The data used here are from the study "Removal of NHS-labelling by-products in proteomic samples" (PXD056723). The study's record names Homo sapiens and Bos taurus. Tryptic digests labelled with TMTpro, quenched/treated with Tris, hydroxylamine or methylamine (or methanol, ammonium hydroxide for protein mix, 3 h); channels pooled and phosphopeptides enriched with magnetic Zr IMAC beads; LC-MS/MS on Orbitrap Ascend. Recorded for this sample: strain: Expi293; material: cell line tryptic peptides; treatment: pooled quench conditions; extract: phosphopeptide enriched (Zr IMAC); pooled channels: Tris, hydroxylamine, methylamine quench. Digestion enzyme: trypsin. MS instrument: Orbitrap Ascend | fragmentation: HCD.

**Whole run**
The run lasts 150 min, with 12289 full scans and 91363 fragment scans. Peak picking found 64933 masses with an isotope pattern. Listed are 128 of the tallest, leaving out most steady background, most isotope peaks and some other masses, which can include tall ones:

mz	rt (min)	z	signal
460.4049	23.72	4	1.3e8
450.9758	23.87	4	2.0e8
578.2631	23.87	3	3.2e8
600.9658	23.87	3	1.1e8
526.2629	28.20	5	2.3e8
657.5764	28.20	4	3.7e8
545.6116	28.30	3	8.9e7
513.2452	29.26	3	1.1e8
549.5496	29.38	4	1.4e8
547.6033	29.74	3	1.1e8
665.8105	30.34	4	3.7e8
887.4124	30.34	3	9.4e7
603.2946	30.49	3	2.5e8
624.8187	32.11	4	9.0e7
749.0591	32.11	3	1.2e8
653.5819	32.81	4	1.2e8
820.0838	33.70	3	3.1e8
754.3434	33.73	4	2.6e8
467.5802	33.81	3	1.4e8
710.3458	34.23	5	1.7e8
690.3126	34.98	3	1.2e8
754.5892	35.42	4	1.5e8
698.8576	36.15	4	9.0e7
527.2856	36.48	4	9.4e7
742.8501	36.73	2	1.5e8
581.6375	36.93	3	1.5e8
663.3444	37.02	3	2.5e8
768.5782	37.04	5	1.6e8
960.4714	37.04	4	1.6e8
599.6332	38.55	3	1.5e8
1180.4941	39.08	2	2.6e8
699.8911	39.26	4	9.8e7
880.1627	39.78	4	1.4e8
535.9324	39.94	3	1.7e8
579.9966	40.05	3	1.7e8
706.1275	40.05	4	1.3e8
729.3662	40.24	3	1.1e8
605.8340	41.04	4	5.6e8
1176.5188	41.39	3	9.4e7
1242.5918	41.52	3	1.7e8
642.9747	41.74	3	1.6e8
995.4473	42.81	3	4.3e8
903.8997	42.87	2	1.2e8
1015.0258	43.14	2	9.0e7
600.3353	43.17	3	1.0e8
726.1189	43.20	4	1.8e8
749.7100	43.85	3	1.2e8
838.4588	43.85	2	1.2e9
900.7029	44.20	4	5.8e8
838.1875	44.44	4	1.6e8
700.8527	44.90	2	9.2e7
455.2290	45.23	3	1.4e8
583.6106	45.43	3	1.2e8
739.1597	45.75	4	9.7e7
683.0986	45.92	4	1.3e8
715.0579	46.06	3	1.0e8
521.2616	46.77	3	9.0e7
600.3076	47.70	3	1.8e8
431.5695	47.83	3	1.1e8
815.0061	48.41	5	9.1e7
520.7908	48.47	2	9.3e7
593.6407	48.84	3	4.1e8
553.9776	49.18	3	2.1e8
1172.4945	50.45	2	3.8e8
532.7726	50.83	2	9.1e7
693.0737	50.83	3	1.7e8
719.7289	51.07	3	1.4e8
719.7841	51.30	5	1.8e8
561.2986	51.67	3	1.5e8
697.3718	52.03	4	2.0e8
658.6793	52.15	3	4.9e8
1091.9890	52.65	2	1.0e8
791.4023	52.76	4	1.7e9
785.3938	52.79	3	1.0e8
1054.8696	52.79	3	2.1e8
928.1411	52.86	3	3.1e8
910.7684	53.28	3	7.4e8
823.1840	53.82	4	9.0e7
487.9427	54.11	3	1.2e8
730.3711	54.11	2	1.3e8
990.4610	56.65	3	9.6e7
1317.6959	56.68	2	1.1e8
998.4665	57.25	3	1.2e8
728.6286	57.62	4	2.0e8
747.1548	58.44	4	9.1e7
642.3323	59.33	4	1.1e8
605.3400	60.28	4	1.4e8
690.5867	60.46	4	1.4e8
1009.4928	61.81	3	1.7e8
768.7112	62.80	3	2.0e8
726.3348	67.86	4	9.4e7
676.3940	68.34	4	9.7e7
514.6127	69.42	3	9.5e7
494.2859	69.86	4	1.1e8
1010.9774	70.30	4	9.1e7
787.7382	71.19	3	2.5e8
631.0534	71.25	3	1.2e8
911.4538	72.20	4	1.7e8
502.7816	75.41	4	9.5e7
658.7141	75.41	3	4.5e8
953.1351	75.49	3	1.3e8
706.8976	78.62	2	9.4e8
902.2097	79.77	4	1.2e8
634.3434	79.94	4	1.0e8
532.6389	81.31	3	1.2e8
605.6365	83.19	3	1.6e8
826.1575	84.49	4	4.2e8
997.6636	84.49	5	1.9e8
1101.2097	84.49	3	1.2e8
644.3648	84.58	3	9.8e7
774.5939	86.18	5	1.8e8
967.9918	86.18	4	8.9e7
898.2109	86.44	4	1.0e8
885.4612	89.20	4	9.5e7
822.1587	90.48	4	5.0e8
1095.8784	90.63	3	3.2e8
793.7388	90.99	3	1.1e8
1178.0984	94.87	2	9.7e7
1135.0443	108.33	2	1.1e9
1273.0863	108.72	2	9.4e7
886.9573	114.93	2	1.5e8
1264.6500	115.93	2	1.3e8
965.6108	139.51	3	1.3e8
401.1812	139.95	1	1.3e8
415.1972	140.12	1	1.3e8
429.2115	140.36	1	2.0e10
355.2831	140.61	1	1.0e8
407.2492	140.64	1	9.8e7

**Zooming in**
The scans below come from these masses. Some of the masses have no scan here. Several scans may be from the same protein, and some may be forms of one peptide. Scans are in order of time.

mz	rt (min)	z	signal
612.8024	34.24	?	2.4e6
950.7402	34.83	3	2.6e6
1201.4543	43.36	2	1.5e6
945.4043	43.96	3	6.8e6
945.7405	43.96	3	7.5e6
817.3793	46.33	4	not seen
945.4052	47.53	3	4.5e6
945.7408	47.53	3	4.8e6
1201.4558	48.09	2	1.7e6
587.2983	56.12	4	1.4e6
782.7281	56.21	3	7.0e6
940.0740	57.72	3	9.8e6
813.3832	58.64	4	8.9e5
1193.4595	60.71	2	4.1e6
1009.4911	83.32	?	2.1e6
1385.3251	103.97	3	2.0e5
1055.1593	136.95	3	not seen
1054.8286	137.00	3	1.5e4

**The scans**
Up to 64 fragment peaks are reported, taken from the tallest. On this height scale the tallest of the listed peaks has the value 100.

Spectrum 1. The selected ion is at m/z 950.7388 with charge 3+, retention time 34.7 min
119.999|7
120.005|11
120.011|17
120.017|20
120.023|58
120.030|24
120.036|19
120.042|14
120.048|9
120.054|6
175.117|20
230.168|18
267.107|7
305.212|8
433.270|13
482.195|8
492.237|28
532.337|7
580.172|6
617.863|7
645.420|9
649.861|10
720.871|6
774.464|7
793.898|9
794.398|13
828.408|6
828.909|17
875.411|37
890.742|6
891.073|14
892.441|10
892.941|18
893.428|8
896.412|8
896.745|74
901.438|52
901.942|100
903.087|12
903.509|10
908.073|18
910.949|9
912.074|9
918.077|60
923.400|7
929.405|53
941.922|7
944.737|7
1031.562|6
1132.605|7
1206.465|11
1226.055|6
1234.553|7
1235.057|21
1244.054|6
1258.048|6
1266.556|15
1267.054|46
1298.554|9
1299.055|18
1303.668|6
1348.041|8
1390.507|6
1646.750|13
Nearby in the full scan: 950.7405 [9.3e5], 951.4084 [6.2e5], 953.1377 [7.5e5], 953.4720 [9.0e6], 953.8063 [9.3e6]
Candidate peptides:
* [+304.2071]-K[+304.2071]M[+15.9949]LGEDS[+79.9663]DEEEEM[+15.9949]DTSER - 60%
* none of these - 40%
From: Kanadaptin (SLC4A1AP, Q9BWU0), if the peptide is right
What each peak is:
175.117	y1 +R
492.237	y4 +TSE
649.861	b6(2+)
918.077	prec-H3PO4(3+)
944.737	prec-H2O(3+)
305.212	tag ion

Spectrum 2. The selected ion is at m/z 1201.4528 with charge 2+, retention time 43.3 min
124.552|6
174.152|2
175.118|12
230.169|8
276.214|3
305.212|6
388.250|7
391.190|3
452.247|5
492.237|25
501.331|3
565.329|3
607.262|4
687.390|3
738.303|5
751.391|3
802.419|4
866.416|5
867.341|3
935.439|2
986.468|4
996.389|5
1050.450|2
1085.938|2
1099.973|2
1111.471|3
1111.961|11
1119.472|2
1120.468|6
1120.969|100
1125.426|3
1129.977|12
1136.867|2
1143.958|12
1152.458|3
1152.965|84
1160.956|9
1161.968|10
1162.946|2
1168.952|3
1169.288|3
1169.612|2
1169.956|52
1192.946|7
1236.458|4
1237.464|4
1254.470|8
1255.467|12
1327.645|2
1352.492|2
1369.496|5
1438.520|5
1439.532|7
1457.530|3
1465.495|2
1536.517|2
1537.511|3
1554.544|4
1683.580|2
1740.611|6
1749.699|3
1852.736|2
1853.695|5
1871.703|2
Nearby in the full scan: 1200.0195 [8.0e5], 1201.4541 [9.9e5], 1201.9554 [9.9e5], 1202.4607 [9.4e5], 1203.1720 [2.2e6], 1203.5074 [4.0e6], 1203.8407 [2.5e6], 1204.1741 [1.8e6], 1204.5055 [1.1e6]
Candidate peptides:
* [+304.2071]-M[+15.9949]LGEDS[+79.9663]DEEEEMDTSER - 99%
From: Kanadaptin (SLC4A1AP, Q9BWU0)
What each peak is:
175.118	y1 +R
391.190	y3 +SE
492.237	y4 +T
607.262	y5 +D
738.303	y6 +M
867.341	y7 +E
996.389	y8 +E
1125.426	y9 +E
1254.470	y10 +E
1369.496	y11 +D
452.247	b1 +[+304.2071]-M[+15.9949]
565.329	b2 +L
751.391	b4 +GE
866.416	b5 +D
1236.458	y10-H2O
1438.520	y12-H3PO4
501.331	b2-CH4SO
687.390	b4-CH4SO
802.419	b5-CH4SO
935.439	b6-H3PO4
1152.458	prec-H3PO4(2+)
1192.946	prec-NH3(2+)
305.212	tag ion
1237.464	y10-H2O M+1
1255.467	y10 M+1
1439.532	y12-H3PO4 M+1

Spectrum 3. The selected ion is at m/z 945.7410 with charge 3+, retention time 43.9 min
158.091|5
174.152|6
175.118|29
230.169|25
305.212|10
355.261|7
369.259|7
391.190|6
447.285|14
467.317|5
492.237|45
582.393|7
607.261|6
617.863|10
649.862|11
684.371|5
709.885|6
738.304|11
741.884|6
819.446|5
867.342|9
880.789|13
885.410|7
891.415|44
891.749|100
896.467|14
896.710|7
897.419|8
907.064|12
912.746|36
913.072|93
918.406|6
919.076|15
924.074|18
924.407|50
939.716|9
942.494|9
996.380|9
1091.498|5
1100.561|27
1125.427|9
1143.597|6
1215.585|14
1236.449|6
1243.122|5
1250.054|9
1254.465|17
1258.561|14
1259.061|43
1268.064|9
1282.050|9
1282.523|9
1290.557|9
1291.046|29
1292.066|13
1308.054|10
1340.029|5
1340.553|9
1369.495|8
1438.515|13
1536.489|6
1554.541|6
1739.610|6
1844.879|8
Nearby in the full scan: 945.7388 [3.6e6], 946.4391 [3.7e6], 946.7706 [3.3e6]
Candidate peptides:
* [+304.2071]-K[+304.2071]M[+15.9949]LGEDS[+79.9663]DEEEEMDTSER as its M+1 isotope - 99%
From: Kanadaptin (SLC4A1AP, Q9BWU0)
What each peak is:
175.118	y1 +R
391.190	y3 +SE
492.237	y4 +T
607.261	y5 +D
738.304	y6 +M
867.342	y7 +E
996.380	y8 +E
1125.427	y9 +E
1254.465	y10 +E
1369.495	y11 +D
1536.489	y12 +S[+79.9663]
369.259	b1(2+) +[+304.2071]-K[+304.2071]
649.862	b6(2+)
158.091	y1-NH3
1236.449	y10-H2O
1438.515	y12-H3PO4
1739.610	y15-H3PO4
684.371	b7-H3PO4(2+)
741.884	b8-H3PO4(2+)
912.746	prec-H3PO4(3+)
924.074	prec-CH4SO(3+)
305.212	tag ion
924.407	prec-CH4SO(3+) M+1

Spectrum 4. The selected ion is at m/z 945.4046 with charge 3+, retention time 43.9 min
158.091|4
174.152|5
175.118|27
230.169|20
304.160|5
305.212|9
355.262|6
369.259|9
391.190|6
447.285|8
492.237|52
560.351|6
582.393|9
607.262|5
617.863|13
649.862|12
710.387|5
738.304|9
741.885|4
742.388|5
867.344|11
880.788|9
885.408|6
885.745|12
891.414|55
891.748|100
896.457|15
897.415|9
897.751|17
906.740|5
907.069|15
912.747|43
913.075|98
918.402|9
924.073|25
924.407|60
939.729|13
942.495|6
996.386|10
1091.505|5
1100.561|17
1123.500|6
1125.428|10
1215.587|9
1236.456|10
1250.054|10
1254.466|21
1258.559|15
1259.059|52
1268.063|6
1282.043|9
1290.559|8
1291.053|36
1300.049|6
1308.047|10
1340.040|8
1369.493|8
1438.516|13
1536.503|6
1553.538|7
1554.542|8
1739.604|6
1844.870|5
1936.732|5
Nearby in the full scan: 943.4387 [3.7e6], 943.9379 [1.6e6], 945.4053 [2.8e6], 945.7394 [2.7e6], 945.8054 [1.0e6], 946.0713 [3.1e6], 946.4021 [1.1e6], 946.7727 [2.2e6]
Relative to scan 2, this peptide measures about 432.30 Da heavier. Recurring here: scan 2's y4, y5, y6, y7, y8, y9, y10 and y11.
Candidate peptides:
* [+304.2071]-K[+304.2071]M[+15.9949]LGEDS[+79.9663]DEEEEMDTSER - 99%
From: Kanadaptin (SLC4A1AP, Q9BWU0)
What each peak is:
175.118	y1 +R
304.160	y2 +E
391.190	y3 +S
492.237	y4 +T
607.262	y5 +D
738.304	y6 +M
867.344	y7 +E
996.386	y8 +E
1125.428	y9 +E
1254.466	y10 +E
1369.493	y11 +D
1536.503	y12 +S[+79.9663]
369.259	b1(2+) +[+304.2071]-K[+304.2071]
649.862	b6(2+)
158.091	y1-NH3
1236.456	y10-H2O
1438.516	y12-H3PO4
1553.538	y13-H3PO4
1739.604	y15-H3PO4
741.885	b8-H3PO4(2+)
912.747	prec-H3PO4(3+)
924.073	prec-CH4SO(3+)
939.729	prec-NH3(3+)
305.212	tag ion
742.388	b8-H3PO4(2+) M+1
913.075	prec-H3PO4(3+) M+1
924.407	prec-CH4SO(3+) M+1
1554.542	y13-H3PO4 M+1

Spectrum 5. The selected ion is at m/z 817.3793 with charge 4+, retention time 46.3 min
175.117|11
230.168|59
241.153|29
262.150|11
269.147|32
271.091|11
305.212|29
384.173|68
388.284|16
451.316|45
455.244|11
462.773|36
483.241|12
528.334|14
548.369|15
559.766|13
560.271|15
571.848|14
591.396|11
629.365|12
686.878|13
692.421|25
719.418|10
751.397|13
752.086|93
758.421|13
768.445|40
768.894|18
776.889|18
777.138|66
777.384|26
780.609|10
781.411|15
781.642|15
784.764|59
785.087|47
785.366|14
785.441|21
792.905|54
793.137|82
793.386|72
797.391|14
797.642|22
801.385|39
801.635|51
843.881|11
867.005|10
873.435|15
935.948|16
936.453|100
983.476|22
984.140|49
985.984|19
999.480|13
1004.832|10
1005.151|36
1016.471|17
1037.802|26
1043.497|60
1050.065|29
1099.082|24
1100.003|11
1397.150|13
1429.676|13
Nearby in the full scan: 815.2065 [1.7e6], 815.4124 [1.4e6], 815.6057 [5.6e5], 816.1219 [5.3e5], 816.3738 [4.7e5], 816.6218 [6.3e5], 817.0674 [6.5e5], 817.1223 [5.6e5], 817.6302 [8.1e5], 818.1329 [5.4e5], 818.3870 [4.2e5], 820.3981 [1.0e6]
Candidate peptides:
* [+304.2071]-K[+304.2071]M[+15.9949]LGEDS[+79.9663]DEEEEMDTSERK[+304.2071] - 30%
* [+304.2071]-K[+304.2071]MLGEDS[+79.9663]DEEEEM[+15.9949]DTSERK[+304.2071] - 30%
* none of these - 40%
Same sequence; the site is what is uncertain.
From: Kanadaptin (SLC4A1AP, Q9BWU0), if the peptide is right
What each peak is, taking the likeliest candidate:
451.316	y1 +K[+304.2071]
462.773	y5(2+)
843.881	y11(2+)
792.905	prec-H3PO4(4+)
801.385	prec-CH4SO(4+)
305.212	tag ion
801.635	prec-CH4SO(4+) M+1

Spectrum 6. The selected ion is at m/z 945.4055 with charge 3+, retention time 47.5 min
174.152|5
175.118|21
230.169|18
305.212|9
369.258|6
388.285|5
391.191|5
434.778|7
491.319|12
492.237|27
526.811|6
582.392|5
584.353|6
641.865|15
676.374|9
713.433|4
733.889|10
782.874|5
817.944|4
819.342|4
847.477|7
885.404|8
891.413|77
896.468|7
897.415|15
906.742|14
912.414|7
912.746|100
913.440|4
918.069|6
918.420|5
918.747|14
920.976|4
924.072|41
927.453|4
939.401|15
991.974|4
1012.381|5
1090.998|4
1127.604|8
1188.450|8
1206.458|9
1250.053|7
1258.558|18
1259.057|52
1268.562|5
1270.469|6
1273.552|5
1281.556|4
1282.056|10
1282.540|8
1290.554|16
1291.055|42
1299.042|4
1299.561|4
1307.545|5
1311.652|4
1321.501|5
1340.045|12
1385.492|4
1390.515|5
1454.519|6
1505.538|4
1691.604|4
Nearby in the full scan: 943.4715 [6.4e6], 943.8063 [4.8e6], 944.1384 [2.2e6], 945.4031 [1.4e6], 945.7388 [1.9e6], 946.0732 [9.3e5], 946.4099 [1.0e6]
Same precursor as scan 4, but 4 min later. A modification may sit on another residue here, which would move the fragments between the two sites. Recurring here: that scan's b1(2+), y1, y3 and y4.
Candidate peptides:
* [+304.2071]-K[+304.2071]MLGEDS[+79.9663]DEEEEM[+15.9949]DTSER - 99%
From: Kanadaptin (SLC4A1AP, Q9BWU0)
What each peak is:
175.118	y1 +R
391.191	y3 +SE
492.237	y4 +T
1012.381	y8
1270.469	y10 +EE
1385.492	y11 +D
369.258	b1(2+) +[+304.2071]-K[+304.2071]
434.778	b2(2+) +M
491.319	b3(2+) +L
584.353	b5(2+) +GE
641.865	b6(2+) +D
782.874	b8(2+) +S[+79.9663]D
819.342	y7-CH4SO
1206.458	y10-CH4SO
1321.501	y11-CH4SO
1454.519	y12-H3PO4
676.374	b7-H3PO4(2+)
733.889	b8-H3PO4(2+)
927.453	b11-H3PO4(2+)
991.974	b12-H3PO4(2+)
1281.556	b17-H3PO4(2+)
912.746	prec-H3PO4(3+)
924.072	prec-CH4SO(3+)
939.401	prec-H2O(3+)
305.212	tag ion
1282.056	b17-H3PO4(2+) M+1

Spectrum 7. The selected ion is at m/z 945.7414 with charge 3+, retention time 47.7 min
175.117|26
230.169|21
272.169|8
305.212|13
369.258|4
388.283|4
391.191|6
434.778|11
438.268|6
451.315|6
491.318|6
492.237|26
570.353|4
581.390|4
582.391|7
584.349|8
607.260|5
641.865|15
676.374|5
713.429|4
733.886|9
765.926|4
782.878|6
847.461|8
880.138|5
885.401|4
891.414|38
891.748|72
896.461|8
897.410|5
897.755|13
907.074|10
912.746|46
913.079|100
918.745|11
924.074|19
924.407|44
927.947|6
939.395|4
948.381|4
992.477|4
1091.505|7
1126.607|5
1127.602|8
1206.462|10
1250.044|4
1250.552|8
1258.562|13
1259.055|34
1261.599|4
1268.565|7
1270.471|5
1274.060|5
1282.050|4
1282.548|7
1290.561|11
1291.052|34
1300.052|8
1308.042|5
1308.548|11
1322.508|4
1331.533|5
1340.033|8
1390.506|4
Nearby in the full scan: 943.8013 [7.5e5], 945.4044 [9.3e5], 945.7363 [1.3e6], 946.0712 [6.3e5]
Candidate peptides:
* [+304.2071]-K[+304.2071]MLGEDS[+79.9663]DEEEEM[+15.9949]DTSER as its M+1 isotope - 99%
From: Kanadaptin (SLC4A1AP, Q9BWU0)
What each peak is:
175.117	y1 +R
391.191	y3 +SE
492.237	y4 +T
607.260	y5 +D
1270.471	y10
369.258	b1(2+) +[+304.2071]-K[+304.2071]
434.778	b2(2+) +M
491.318	b3(2+) +L
584.349	b5(2+) +GE
641.865	b6(2+) +D
782.878	b8(2+) +S[+79.9663]D
948.381	y8-CH4SO
1206.462	y10-CH4SO
676.374	b7-H3PO4(2+)
733.886	b8-H3PO4(2+)
912.746	prec-H3PO4(3+)
924.074	prec-CH4SO(3+)
939.395	prec-H2O(3+)
305.212	tag ion
913.079	prec-H3PO4(3+) M+1
924.407	prec-CH4SO(3+) M+1

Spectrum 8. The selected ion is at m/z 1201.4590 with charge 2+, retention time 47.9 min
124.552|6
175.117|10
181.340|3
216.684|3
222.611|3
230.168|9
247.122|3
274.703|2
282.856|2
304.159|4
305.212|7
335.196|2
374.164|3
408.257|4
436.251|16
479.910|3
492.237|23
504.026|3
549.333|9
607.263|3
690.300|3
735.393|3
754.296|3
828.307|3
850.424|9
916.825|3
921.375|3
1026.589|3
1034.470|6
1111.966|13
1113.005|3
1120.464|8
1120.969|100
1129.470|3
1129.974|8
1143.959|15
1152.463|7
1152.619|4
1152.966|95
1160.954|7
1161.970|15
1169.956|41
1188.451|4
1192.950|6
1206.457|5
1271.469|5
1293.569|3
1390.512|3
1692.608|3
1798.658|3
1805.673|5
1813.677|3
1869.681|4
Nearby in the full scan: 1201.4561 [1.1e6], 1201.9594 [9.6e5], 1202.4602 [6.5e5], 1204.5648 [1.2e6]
Same precursor as scan 2, but 5 min later. A modification may sit on another residue here, which would move the fragments between the two sites. Recurring here: scan 2's y1, y4 and y5.
Candidate peptides:
* [+304.2071]-MLGEDS[+79.9663]DEEEEM[+15.9949]DTSER - 99%
From: Kanadaptin (SLC4A1AP, Q9BWU0)
What each peak is:
175.117	y1 +R
304.159	y2 +E
492.237	y4 +TS
607.263	y5 +D
754.296	y6 +M[+15.9949]
436.251	b1 +[+304.2071]-M
549.333	b2 +L
735.393	b4 +GE
850.424	b5 +D
374.164	y3-NH3
690.300	y6-CH4SO
1206.457	y10-CH4SO
1034.470	b7-H3PO4
408.257	a1
1152.463	prec-H3PO4(2+)
1192.950	prec-NH3(2+)
305.212	tag ion

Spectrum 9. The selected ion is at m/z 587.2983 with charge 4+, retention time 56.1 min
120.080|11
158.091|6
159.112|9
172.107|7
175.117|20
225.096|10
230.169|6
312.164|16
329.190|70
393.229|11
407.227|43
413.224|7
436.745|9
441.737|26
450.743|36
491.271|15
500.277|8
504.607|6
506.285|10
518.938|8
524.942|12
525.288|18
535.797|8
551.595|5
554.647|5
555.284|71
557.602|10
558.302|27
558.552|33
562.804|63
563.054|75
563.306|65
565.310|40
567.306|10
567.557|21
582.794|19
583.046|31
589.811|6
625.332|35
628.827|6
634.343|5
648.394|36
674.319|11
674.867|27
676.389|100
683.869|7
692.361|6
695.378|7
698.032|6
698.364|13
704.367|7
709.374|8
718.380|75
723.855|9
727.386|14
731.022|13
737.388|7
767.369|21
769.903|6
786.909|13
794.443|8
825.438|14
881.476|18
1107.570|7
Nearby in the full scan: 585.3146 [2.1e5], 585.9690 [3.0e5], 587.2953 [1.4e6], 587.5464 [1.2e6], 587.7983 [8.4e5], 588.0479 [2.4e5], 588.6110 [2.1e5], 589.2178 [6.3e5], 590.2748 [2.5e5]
Candidate peptides:
* [+304.2071]-SGGGLHSVAEGVRLS[+79.9663]PEPGR - 99%
From: Box C/D snoRNA protein 1 (ZNHIT6, Q9NWK9)
What each peak is:
175.117	y1 +R
329.190	y3 +PG
555.284	y5 +PE
674.319	y12(2+)
723.855	y13(2+) +V
767.369	y14(2+) +S
557.602	y15(3+) +H
506.285	b3 +[+304.2071]-SGG
563.306	b4 +G
676.389	b5 +L
407.227	b6(2+) +H
450.743	b7(2+) +S
500.277	b8(2+) +V
535.797	b9(2+) +A
628.827	b11(2+) +EG
504.607	b13(3+) +VR
158.091	y1-NH3
312.164	y3-NH3
737.388	y7-H3PO4
525.288	y10-H3PO4(2+)
589.811	y11-H3PO4(2+)
625.332	y12-H3PO4(2+)
674.867	y13-H3PO4(2+)
718.380	y14-H3PO4(2+)
786.909	y15-H3PO4(2+)
441.737	b7-H2O(2+)
491.271	b8-H2O(2+)
648.394	a5
562.804	prec-H3PO4(4+)
582.794	prec-H2O(4+)
583.046	prec-NH3(4+)
225.096	int HS
563.054	prec-H3PO4(4+) M+1

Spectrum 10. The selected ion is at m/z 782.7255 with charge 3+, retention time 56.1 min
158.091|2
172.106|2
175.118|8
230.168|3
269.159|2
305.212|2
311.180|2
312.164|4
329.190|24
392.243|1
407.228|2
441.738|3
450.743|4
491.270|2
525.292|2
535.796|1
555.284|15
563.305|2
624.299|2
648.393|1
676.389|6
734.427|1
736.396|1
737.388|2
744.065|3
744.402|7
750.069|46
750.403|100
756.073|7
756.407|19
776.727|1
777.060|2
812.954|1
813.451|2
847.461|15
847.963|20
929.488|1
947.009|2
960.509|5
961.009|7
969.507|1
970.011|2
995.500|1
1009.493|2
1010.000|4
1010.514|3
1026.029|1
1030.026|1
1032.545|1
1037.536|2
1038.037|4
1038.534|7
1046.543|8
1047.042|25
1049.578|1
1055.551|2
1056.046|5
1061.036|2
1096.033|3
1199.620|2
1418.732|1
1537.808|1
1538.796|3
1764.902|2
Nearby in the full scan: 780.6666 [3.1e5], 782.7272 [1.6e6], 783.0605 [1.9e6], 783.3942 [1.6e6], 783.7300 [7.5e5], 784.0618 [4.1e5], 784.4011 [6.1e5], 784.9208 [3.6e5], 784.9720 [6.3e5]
The same neutral mass as scan 9, at another charge and at about the same time. The peaks in common include scan 9's b4, b5, b6(2+), b7(2+), b9(2+), y1, y3 and y5.
Candidate peptides:
* [+304.2071]-SGGGLHSVAEGVRLS[+79.9663]PEPGR - 99%
From: Box C/D snoRNA protein 1 (ZNHIT6, Q9NWK9)
What each peak is:
175.118	y1 +R
329.190	y3 +PG
555.284	y5 +PE
392.243	b1 +[+304.2071]-S
563.305	b4 +GGG
676.389	b5 +L
813.451	b6 +H
407.228	b6(2+)
450.743	b7(2+) +S
535.796	b9(2+) +VA
1199.620	b10 +E
756.407	b13(2+) +GVR
812.954	b14(2+) +L
1009.493	b17(2+) +S[+79.9663]PE
158.091	y1-NH3
311.180	y3-H2O
312.164	y3-NH3
624.299	y6-H3PO4
737.388	y7-H3PO4
1049.578	y10-H3PO4
525.292	y10-H3PO4(2+)
441.738	b7-H2O(2+)
491.270	b8-H2O(2+)
847.461	b15-H3PO4(2+)
960.509	b17-H3PO4(2+)
1037.536	b19-H3PO4(2+)
648.393	a5
750.069	prec-H3PO4(3+)
776.727	prec-H2O(3+)
777.060	prec-NH3(3+)
305.212	tag ion
750.403	prec-H3PO4(3+) M+1
847.963	b15-H3PO4(2+) M+1
961.009	b17-H3PO4(2+) M+1
1010.000	b17(2+) M+1
1038.037	b19-H3PO4(2+) M+1
1038.534	b19-H3PO4(2+) M+2

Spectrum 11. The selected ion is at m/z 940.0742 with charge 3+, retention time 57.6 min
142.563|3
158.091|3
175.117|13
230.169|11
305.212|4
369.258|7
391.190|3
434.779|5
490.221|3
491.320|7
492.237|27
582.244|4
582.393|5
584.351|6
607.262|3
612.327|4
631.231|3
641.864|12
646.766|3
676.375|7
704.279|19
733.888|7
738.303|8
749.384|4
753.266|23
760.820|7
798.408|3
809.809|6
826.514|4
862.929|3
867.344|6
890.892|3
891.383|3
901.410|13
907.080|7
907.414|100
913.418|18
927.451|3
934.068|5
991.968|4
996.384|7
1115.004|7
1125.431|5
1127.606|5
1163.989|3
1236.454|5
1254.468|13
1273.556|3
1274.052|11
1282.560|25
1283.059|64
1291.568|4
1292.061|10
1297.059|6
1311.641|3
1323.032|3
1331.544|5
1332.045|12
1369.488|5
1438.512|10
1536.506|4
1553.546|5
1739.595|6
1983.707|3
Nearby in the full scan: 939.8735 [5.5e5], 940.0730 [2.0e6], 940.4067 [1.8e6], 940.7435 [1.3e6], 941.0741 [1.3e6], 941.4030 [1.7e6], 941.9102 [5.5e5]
Relative to scan 4, the neutral mass is about 15.99 Da lighter. The peaks in common include that scan's y4, y5, y6, y7, y8, y9, y10 and y11. Moved by the same mass, divided by the ion's charge: that scan's b6(2+) to 641.864.
Candidate peptides:
* [+304.2071]-K[+304.2071]MLGEDS[+79.9663]DEEEEMDTSER - 99%
From: Kanadaptin (SLC4A1AP, Q9BWU0)
What each peak is:
175.117	y1 +R
391.190	y3 +SE
492.237	y4 +T
607.262	y5 +D
738.303	y6 +M
867.344	y7 +E
996.384	y8 +E
1125.431	y9 +E
1254.468	y10 +E
1369.488	y11 +D
369.258	b1(2+) +[+304.2071]-K[+304.2071]
434.779	b2(2+) +M
491.320	b3(2+) +L
584.351	b5(2+) +GE
641.864	b6(2+) +D
1163.989	b14(2+)
158.091	y1-NH3
1236.454	y10-H2O
1438.512	y12-H3PO4
1553.546	y13-H3PO4
1739.595	y15-H3PO4
676.375	b7-H3PO4(2+)
733.888	b8-H3PO4(2+)
798.408	b9-H3PO4(2+)
862.929	b10-H3PO4(2+)
927.451	b11-H3PO4(2+)
991.968	b12-H3PO4(2+)
1115.004	b14-H3PO4(2+)
1273.556	b17-H3PO4(2+)
907.414	prec-H3PO4(3+)
934.068	prec-H2O(3+)
305.212	tag ion

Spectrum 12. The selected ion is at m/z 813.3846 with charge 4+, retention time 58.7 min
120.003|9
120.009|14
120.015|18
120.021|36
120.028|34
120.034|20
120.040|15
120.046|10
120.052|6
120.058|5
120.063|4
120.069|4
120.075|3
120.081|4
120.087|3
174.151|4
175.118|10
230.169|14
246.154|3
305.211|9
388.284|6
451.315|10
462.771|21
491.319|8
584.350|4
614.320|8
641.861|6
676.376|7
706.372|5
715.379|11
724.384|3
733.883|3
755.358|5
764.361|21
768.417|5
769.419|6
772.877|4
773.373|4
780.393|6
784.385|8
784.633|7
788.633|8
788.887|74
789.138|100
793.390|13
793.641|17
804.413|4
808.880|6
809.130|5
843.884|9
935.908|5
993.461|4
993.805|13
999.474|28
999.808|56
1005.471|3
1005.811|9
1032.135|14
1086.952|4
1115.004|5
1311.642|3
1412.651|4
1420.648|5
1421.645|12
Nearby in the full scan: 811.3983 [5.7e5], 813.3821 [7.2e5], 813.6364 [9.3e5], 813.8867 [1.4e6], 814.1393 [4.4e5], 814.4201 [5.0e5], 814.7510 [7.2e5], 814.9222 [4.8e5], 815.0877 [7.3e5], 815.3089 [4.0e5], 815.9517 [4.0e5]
Relative to scan 11, this peptide measures about 432.31 Da heavier. The peaks in common include scan 11's b3(2+), b5(2+) and b6(2+).
Candidate peptides:
* [+304.2071]-K[+304.2071]MLGEDS[+79.9663]DEEEEMDTSERK[+304.2071] - 90%
From: Kanadaptin (SLC4A1AP, Q9BWU0)
What each peak is:
451.315	y1 +K[+304.2071]
246.154	y3(3+) +ER
462.771	y5(2+) +TS
843.884	y11(2+)
491.319	b3(2+) +[+304.2071]-K[+304.2071]ML
584.350	b5(2+) +GE
641.861	b6(2+) +D
935.908	y13-H3PO4(2+)
676.376	b7-H3PO4(2+)
733.883	b8-H3PO4(2+)
1115.004	b14-H3PO4(2+)
788.887	prec-H3PO4(4+)
808.880	prec-H2O(4+)
809.130	prec-NH3(4+)
305.211	tag ion
789.138	prec-H3PO4(4+) M+1

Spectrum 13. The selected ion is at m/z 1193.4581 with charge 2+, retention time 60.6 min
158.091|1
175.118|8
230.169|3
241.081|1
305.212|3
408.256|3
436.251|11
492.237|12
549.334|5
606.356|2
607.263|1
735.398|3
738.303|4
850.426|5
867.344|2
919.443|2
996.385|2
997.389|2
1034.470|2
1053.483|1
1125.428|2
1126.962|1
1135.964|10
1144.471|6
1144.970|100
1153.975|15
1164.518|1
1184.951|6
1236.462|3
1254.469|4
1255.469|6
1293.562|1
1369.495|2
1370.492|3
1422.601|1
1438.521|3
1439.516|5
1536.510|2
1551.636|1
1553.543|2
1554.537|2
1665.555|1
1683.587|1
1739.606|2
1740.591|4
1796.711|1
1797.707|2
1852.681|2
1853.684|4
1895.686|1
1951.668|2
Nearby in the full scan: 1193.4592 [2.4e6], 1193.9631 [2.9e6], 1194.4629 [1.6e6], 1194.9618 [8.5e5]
Compared with scan 2, this peptide measures about 15.99 Da lighter. Recurring here: scan 2's y4, y5, y6, y7, y8, y9, y10 and y11. Shifted by that mass: that scan's b1 to 436.251, b2 to 549.334, b4 to 735.398, b5 to 850.426.
Candidate peptides:
* [+304.2071]-MLGEDS[+79.9663]DEEEEMDTSER - 99%
From: Kanadaptin (SLC4A1AP, Q9BWU0)
What each peak is:
175.118	y1 +R
492.237	y4 +TSE
607.263	y5 +D
738.303	y6 +M
867.344	y7 +E
996.385	y8 +E
1125.428	y9 +E
1254.469	y10 +E
1369.495	y11 +D
436.251	b1 +[+304.2071]-M
549.334	b2 +L
606.356	b3 +G
735.398	b4 +E
850.426	b5 +D
158.091	y1-NH3
1236.462	y10-H2O
1438.521	y12-H3PO4
1553.543	y13-H3PO4
1739.606	y15-H3PO4
1852.681	y16-H3PO4
919.443	b6-H3PO4
1034.470	b7-H3PO4
1796.711	b13-H3PO4
408.256	a1
1144.471	prec-H3PO4(2+)
1184.951	prec-NH3(2+)
305.212	tag ion
997.389	y8 M+1
1255.469	y10 M+1
1370.492	y11 M+1
1439.516	y12-H3PO4 M+1
1554.537	y13-H3PO4 M+1
1797.707	b13-H3PO4 M+1

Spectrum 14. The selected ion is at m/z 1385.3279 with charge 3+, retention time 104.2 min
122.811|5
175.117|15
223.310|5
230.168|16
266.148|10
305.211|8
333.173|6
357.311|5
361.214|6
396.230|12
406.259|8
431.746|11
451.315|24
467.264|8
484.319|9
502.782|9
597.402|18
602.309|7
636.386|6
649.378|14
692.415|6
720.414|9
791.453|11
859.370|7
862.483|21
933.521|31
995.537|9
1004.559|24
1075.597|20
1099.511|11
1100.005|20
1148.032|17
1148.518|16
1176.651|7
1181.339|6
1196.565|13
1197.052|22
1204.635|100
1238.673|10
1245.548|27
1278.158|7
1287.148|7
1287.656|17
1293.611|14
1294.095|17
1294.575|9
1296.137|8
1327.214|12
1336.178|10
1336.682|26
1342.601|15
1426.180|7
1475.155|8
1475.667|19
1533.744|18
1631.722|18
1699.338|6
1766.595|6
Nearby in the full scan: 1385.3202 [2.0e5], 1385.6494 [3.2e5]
Candidate peptides:
* [+42.0106]-MSRGTMPQPEAWSGASC[+57.0215]TEK[+304.2071]PAWEAGAAAPEGGK[+304.2071] - 60%
* none of these - 40%
From: LOC508963 protein (OTULIN, A6QLU9, Bos taurus), if the peptide is right
What each peak is:
451.315	y1 +K[+304.2071]
791.453	y5
396.230	y5(2+)
862.483	y6 +A
431.746	y6(2+)
933.521	y7 +A
467.264	y7(2+)
1004.559	y8 +A
502.782	y8(2+)
305.211	tag ion

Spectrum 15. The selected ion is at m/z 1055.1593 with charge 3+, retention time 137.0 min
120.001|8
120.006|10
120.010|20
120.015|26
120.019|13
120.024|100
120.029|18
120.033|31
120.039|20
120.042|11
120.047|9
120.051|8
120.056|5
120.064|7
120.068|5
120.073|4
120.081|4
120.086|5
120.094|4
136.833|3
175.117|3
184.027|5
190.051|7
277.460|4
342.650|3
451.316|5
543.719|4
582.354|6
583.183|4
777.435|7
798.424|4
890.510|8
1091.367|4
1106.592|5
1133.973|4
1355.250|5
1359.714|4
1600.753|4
Candidate peptides:
* [+304.2071]-ASSQVLSES[+79.9663]PSQDSLDAFMSEMK[+304.2071] as its M+1 isotope - 65%
* [+304.2071]-ASSQVLSESPS[+79.9663]QDSLDAFMSEMK[+304.2071] as its M+1 isotope - 10%
* [+304.2071]-ASSQVLSESPSQDS[+79.9663]LDAFMSEMK[+304.2071] as its M+1 isotope - 10%
* none of these - 15%
Same sequence; the site is what is uncertain.
From: Kanadaptin (SLC4A1AP, Q9BWU0)
What each peak is, taking the likeliest candidate:
451.316	y1 +K[+304.2071]
582.354	y2 +M
798.424	y4 +SE
777.435	b5
890.510	b6 +L
1106.592	b8 +SE
120.081	immonium F

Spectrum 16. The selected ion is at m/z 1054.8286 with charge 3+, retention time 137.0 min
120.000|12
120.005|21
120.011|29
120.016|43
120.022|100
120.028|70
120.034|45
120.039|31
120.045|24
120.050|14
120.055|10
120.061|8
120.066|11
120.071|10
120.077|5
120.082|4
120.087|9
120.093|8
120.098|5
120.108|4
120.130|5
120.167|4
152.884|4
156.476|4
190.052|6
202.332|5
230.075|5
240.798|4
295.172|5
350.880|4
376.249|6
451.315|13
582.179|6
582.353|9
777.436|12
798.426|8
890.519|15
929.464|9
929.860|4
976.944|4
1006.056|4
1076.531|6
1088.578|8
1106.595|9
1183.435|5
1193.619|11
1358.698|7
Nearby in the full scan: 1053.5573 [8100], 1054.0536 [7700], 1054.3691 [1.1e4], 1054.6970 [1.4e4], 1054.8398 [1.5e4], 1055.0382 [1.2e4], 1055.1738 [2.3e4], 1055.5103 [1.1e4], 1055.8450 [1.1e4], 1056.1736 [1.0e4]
Candidate peptides:
* [+304.2071]-ASSQVLSESPS[+79.9663]QDSLDAFMSEMK[+304.2071] - 40%
* [+304.2071]-ASSQVLSESPSQDS[+79.9663]LDAFMSEMK[+304.2071] - 40%
* [+304.2071]-ASSQVLSES[+79.9663]PSQDSLDAFMSEMK[+304.2071] - 10%
Same sequence; the site is what is uncertain.
From: Kanadaptin (SLC4A1AP, Q9BWU0)
What each peak is, taking the likeliest candidate:
451.315	y1 +K[+304.2071]
582.353	y2 +M
798.426	y4 +SE
929.464	y5 +M
1076.531	y6 +F
376.249	b1 +[+304.2071]-A
777.436	b5
890.519	b6 +L
1106.595	b8 +SE
1193.619	b9 +S
1088.578	b8-H2O

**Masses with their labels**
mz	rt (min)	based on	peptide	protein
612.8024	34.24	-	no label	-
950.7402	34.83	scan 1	[+304.2071]-K[+304.2071]M[+15.9949]LGEDS[+79.9663]DEEEEM[+15.9949]DTSER (uncertain)	SLC4A1AP, if the peptide is right
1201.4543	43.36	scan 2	[+304.2071]-M[+15.9949]LGEDS[+79.9663]DEEEEMDTSER	SLC4A1AP
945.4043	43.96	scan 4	[+304.2071]-K[+304.2071]M[+15.9949]LGEDS[+79.9663]DEEEEMDTSER	SLC4A1AP
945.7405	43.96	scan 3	[+304.2071]-K[+304.2071]M[+15.9949]LGEDS[+79.9663]DEEEEMDTSER as its M+1 isotope	SLC4A1AP
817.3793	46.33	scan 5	[+304.2071]-K[+304.2071]M[+15.9949]LGEDS[+79.9663]DEEEEMDTSERK[+304.2071] (only a guess)	SLC4A1AP, if the peptide is right
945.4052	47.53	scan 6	[+304.2071]-K[+304.2071]MLGEDS[+79.9663]DEEEEM[+15.9949]DTSER	SLC4A1AP
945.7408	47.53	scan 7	[+304.2071]-K[+304.2071]MLGEDS[+79.9663]DEEEEM[+15.9949]DTSER as its M+1 isotope	SLC4A1AP
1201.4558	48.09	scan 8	[+304.2071]-MLGEDS[+79.9663]DEEEEM[+15.9949]DTSER	SLC4A1AP
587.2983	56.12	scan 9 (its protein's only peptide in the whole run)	[+304.2071]-SGGGLHSVAEGVRLS[+79.9663]PEPGR	ZNHIT6 (rests on one peptide)
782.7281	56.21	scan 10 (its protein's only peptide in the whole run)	[+304.2071]-SGGGLHSVAEGVRLS[+79.9663]PEPGR	ZNHIT6 (rests on one peptide)
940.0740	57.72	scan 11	[+304.2071]-K[+304.2071]MLGEDS[+79.9663]DEEEEMDTSER	SLC4A1AP
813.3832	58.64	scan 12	[+304.2071]-K[+304.2071]MLGEDS[+79.9663]DEEEEMDTSERK[+304.2071]	SLC4A1AP
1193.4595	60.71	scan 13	[+304.2071]-MLGEDS[+79.9663]DEEEEMDTSER	SLC4A1AP
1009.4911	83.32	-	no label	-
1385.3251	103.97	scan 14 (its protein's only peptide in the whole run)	[+42.0106]-MSRGTMPQPEAWSGASC[+57.0215]TEK[+304.2071]PAWEAGAAAPEGGK[+304.2071] (uncertain)	OTULIN, if the peptide is right (rests on one peptide)
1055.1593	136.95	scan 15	[+304.2071]-ASSQVLSES[+79.9663]PSQDSLDAFMSEMK[+304.2071] as its M+1 isotope (site uncertain)	SLC4A1AP
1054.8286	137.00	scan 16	[+304.2071]-ASSQVLSESPS[+79.9663]QDSLDAFMSEMK[+304.2071] (site uncertain)	SLC4A1AP

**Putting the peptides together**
- Scans 2, 3, 4, 6, 7, 8, 11, 12, 13, 15 and 16: 4 peptides of Kanadaptin (SLC4A1AP, Q9BWU0). These scans cover residues 252-270 and 468-490 of its 742 residues. Scans 1 and 5 may belong here too.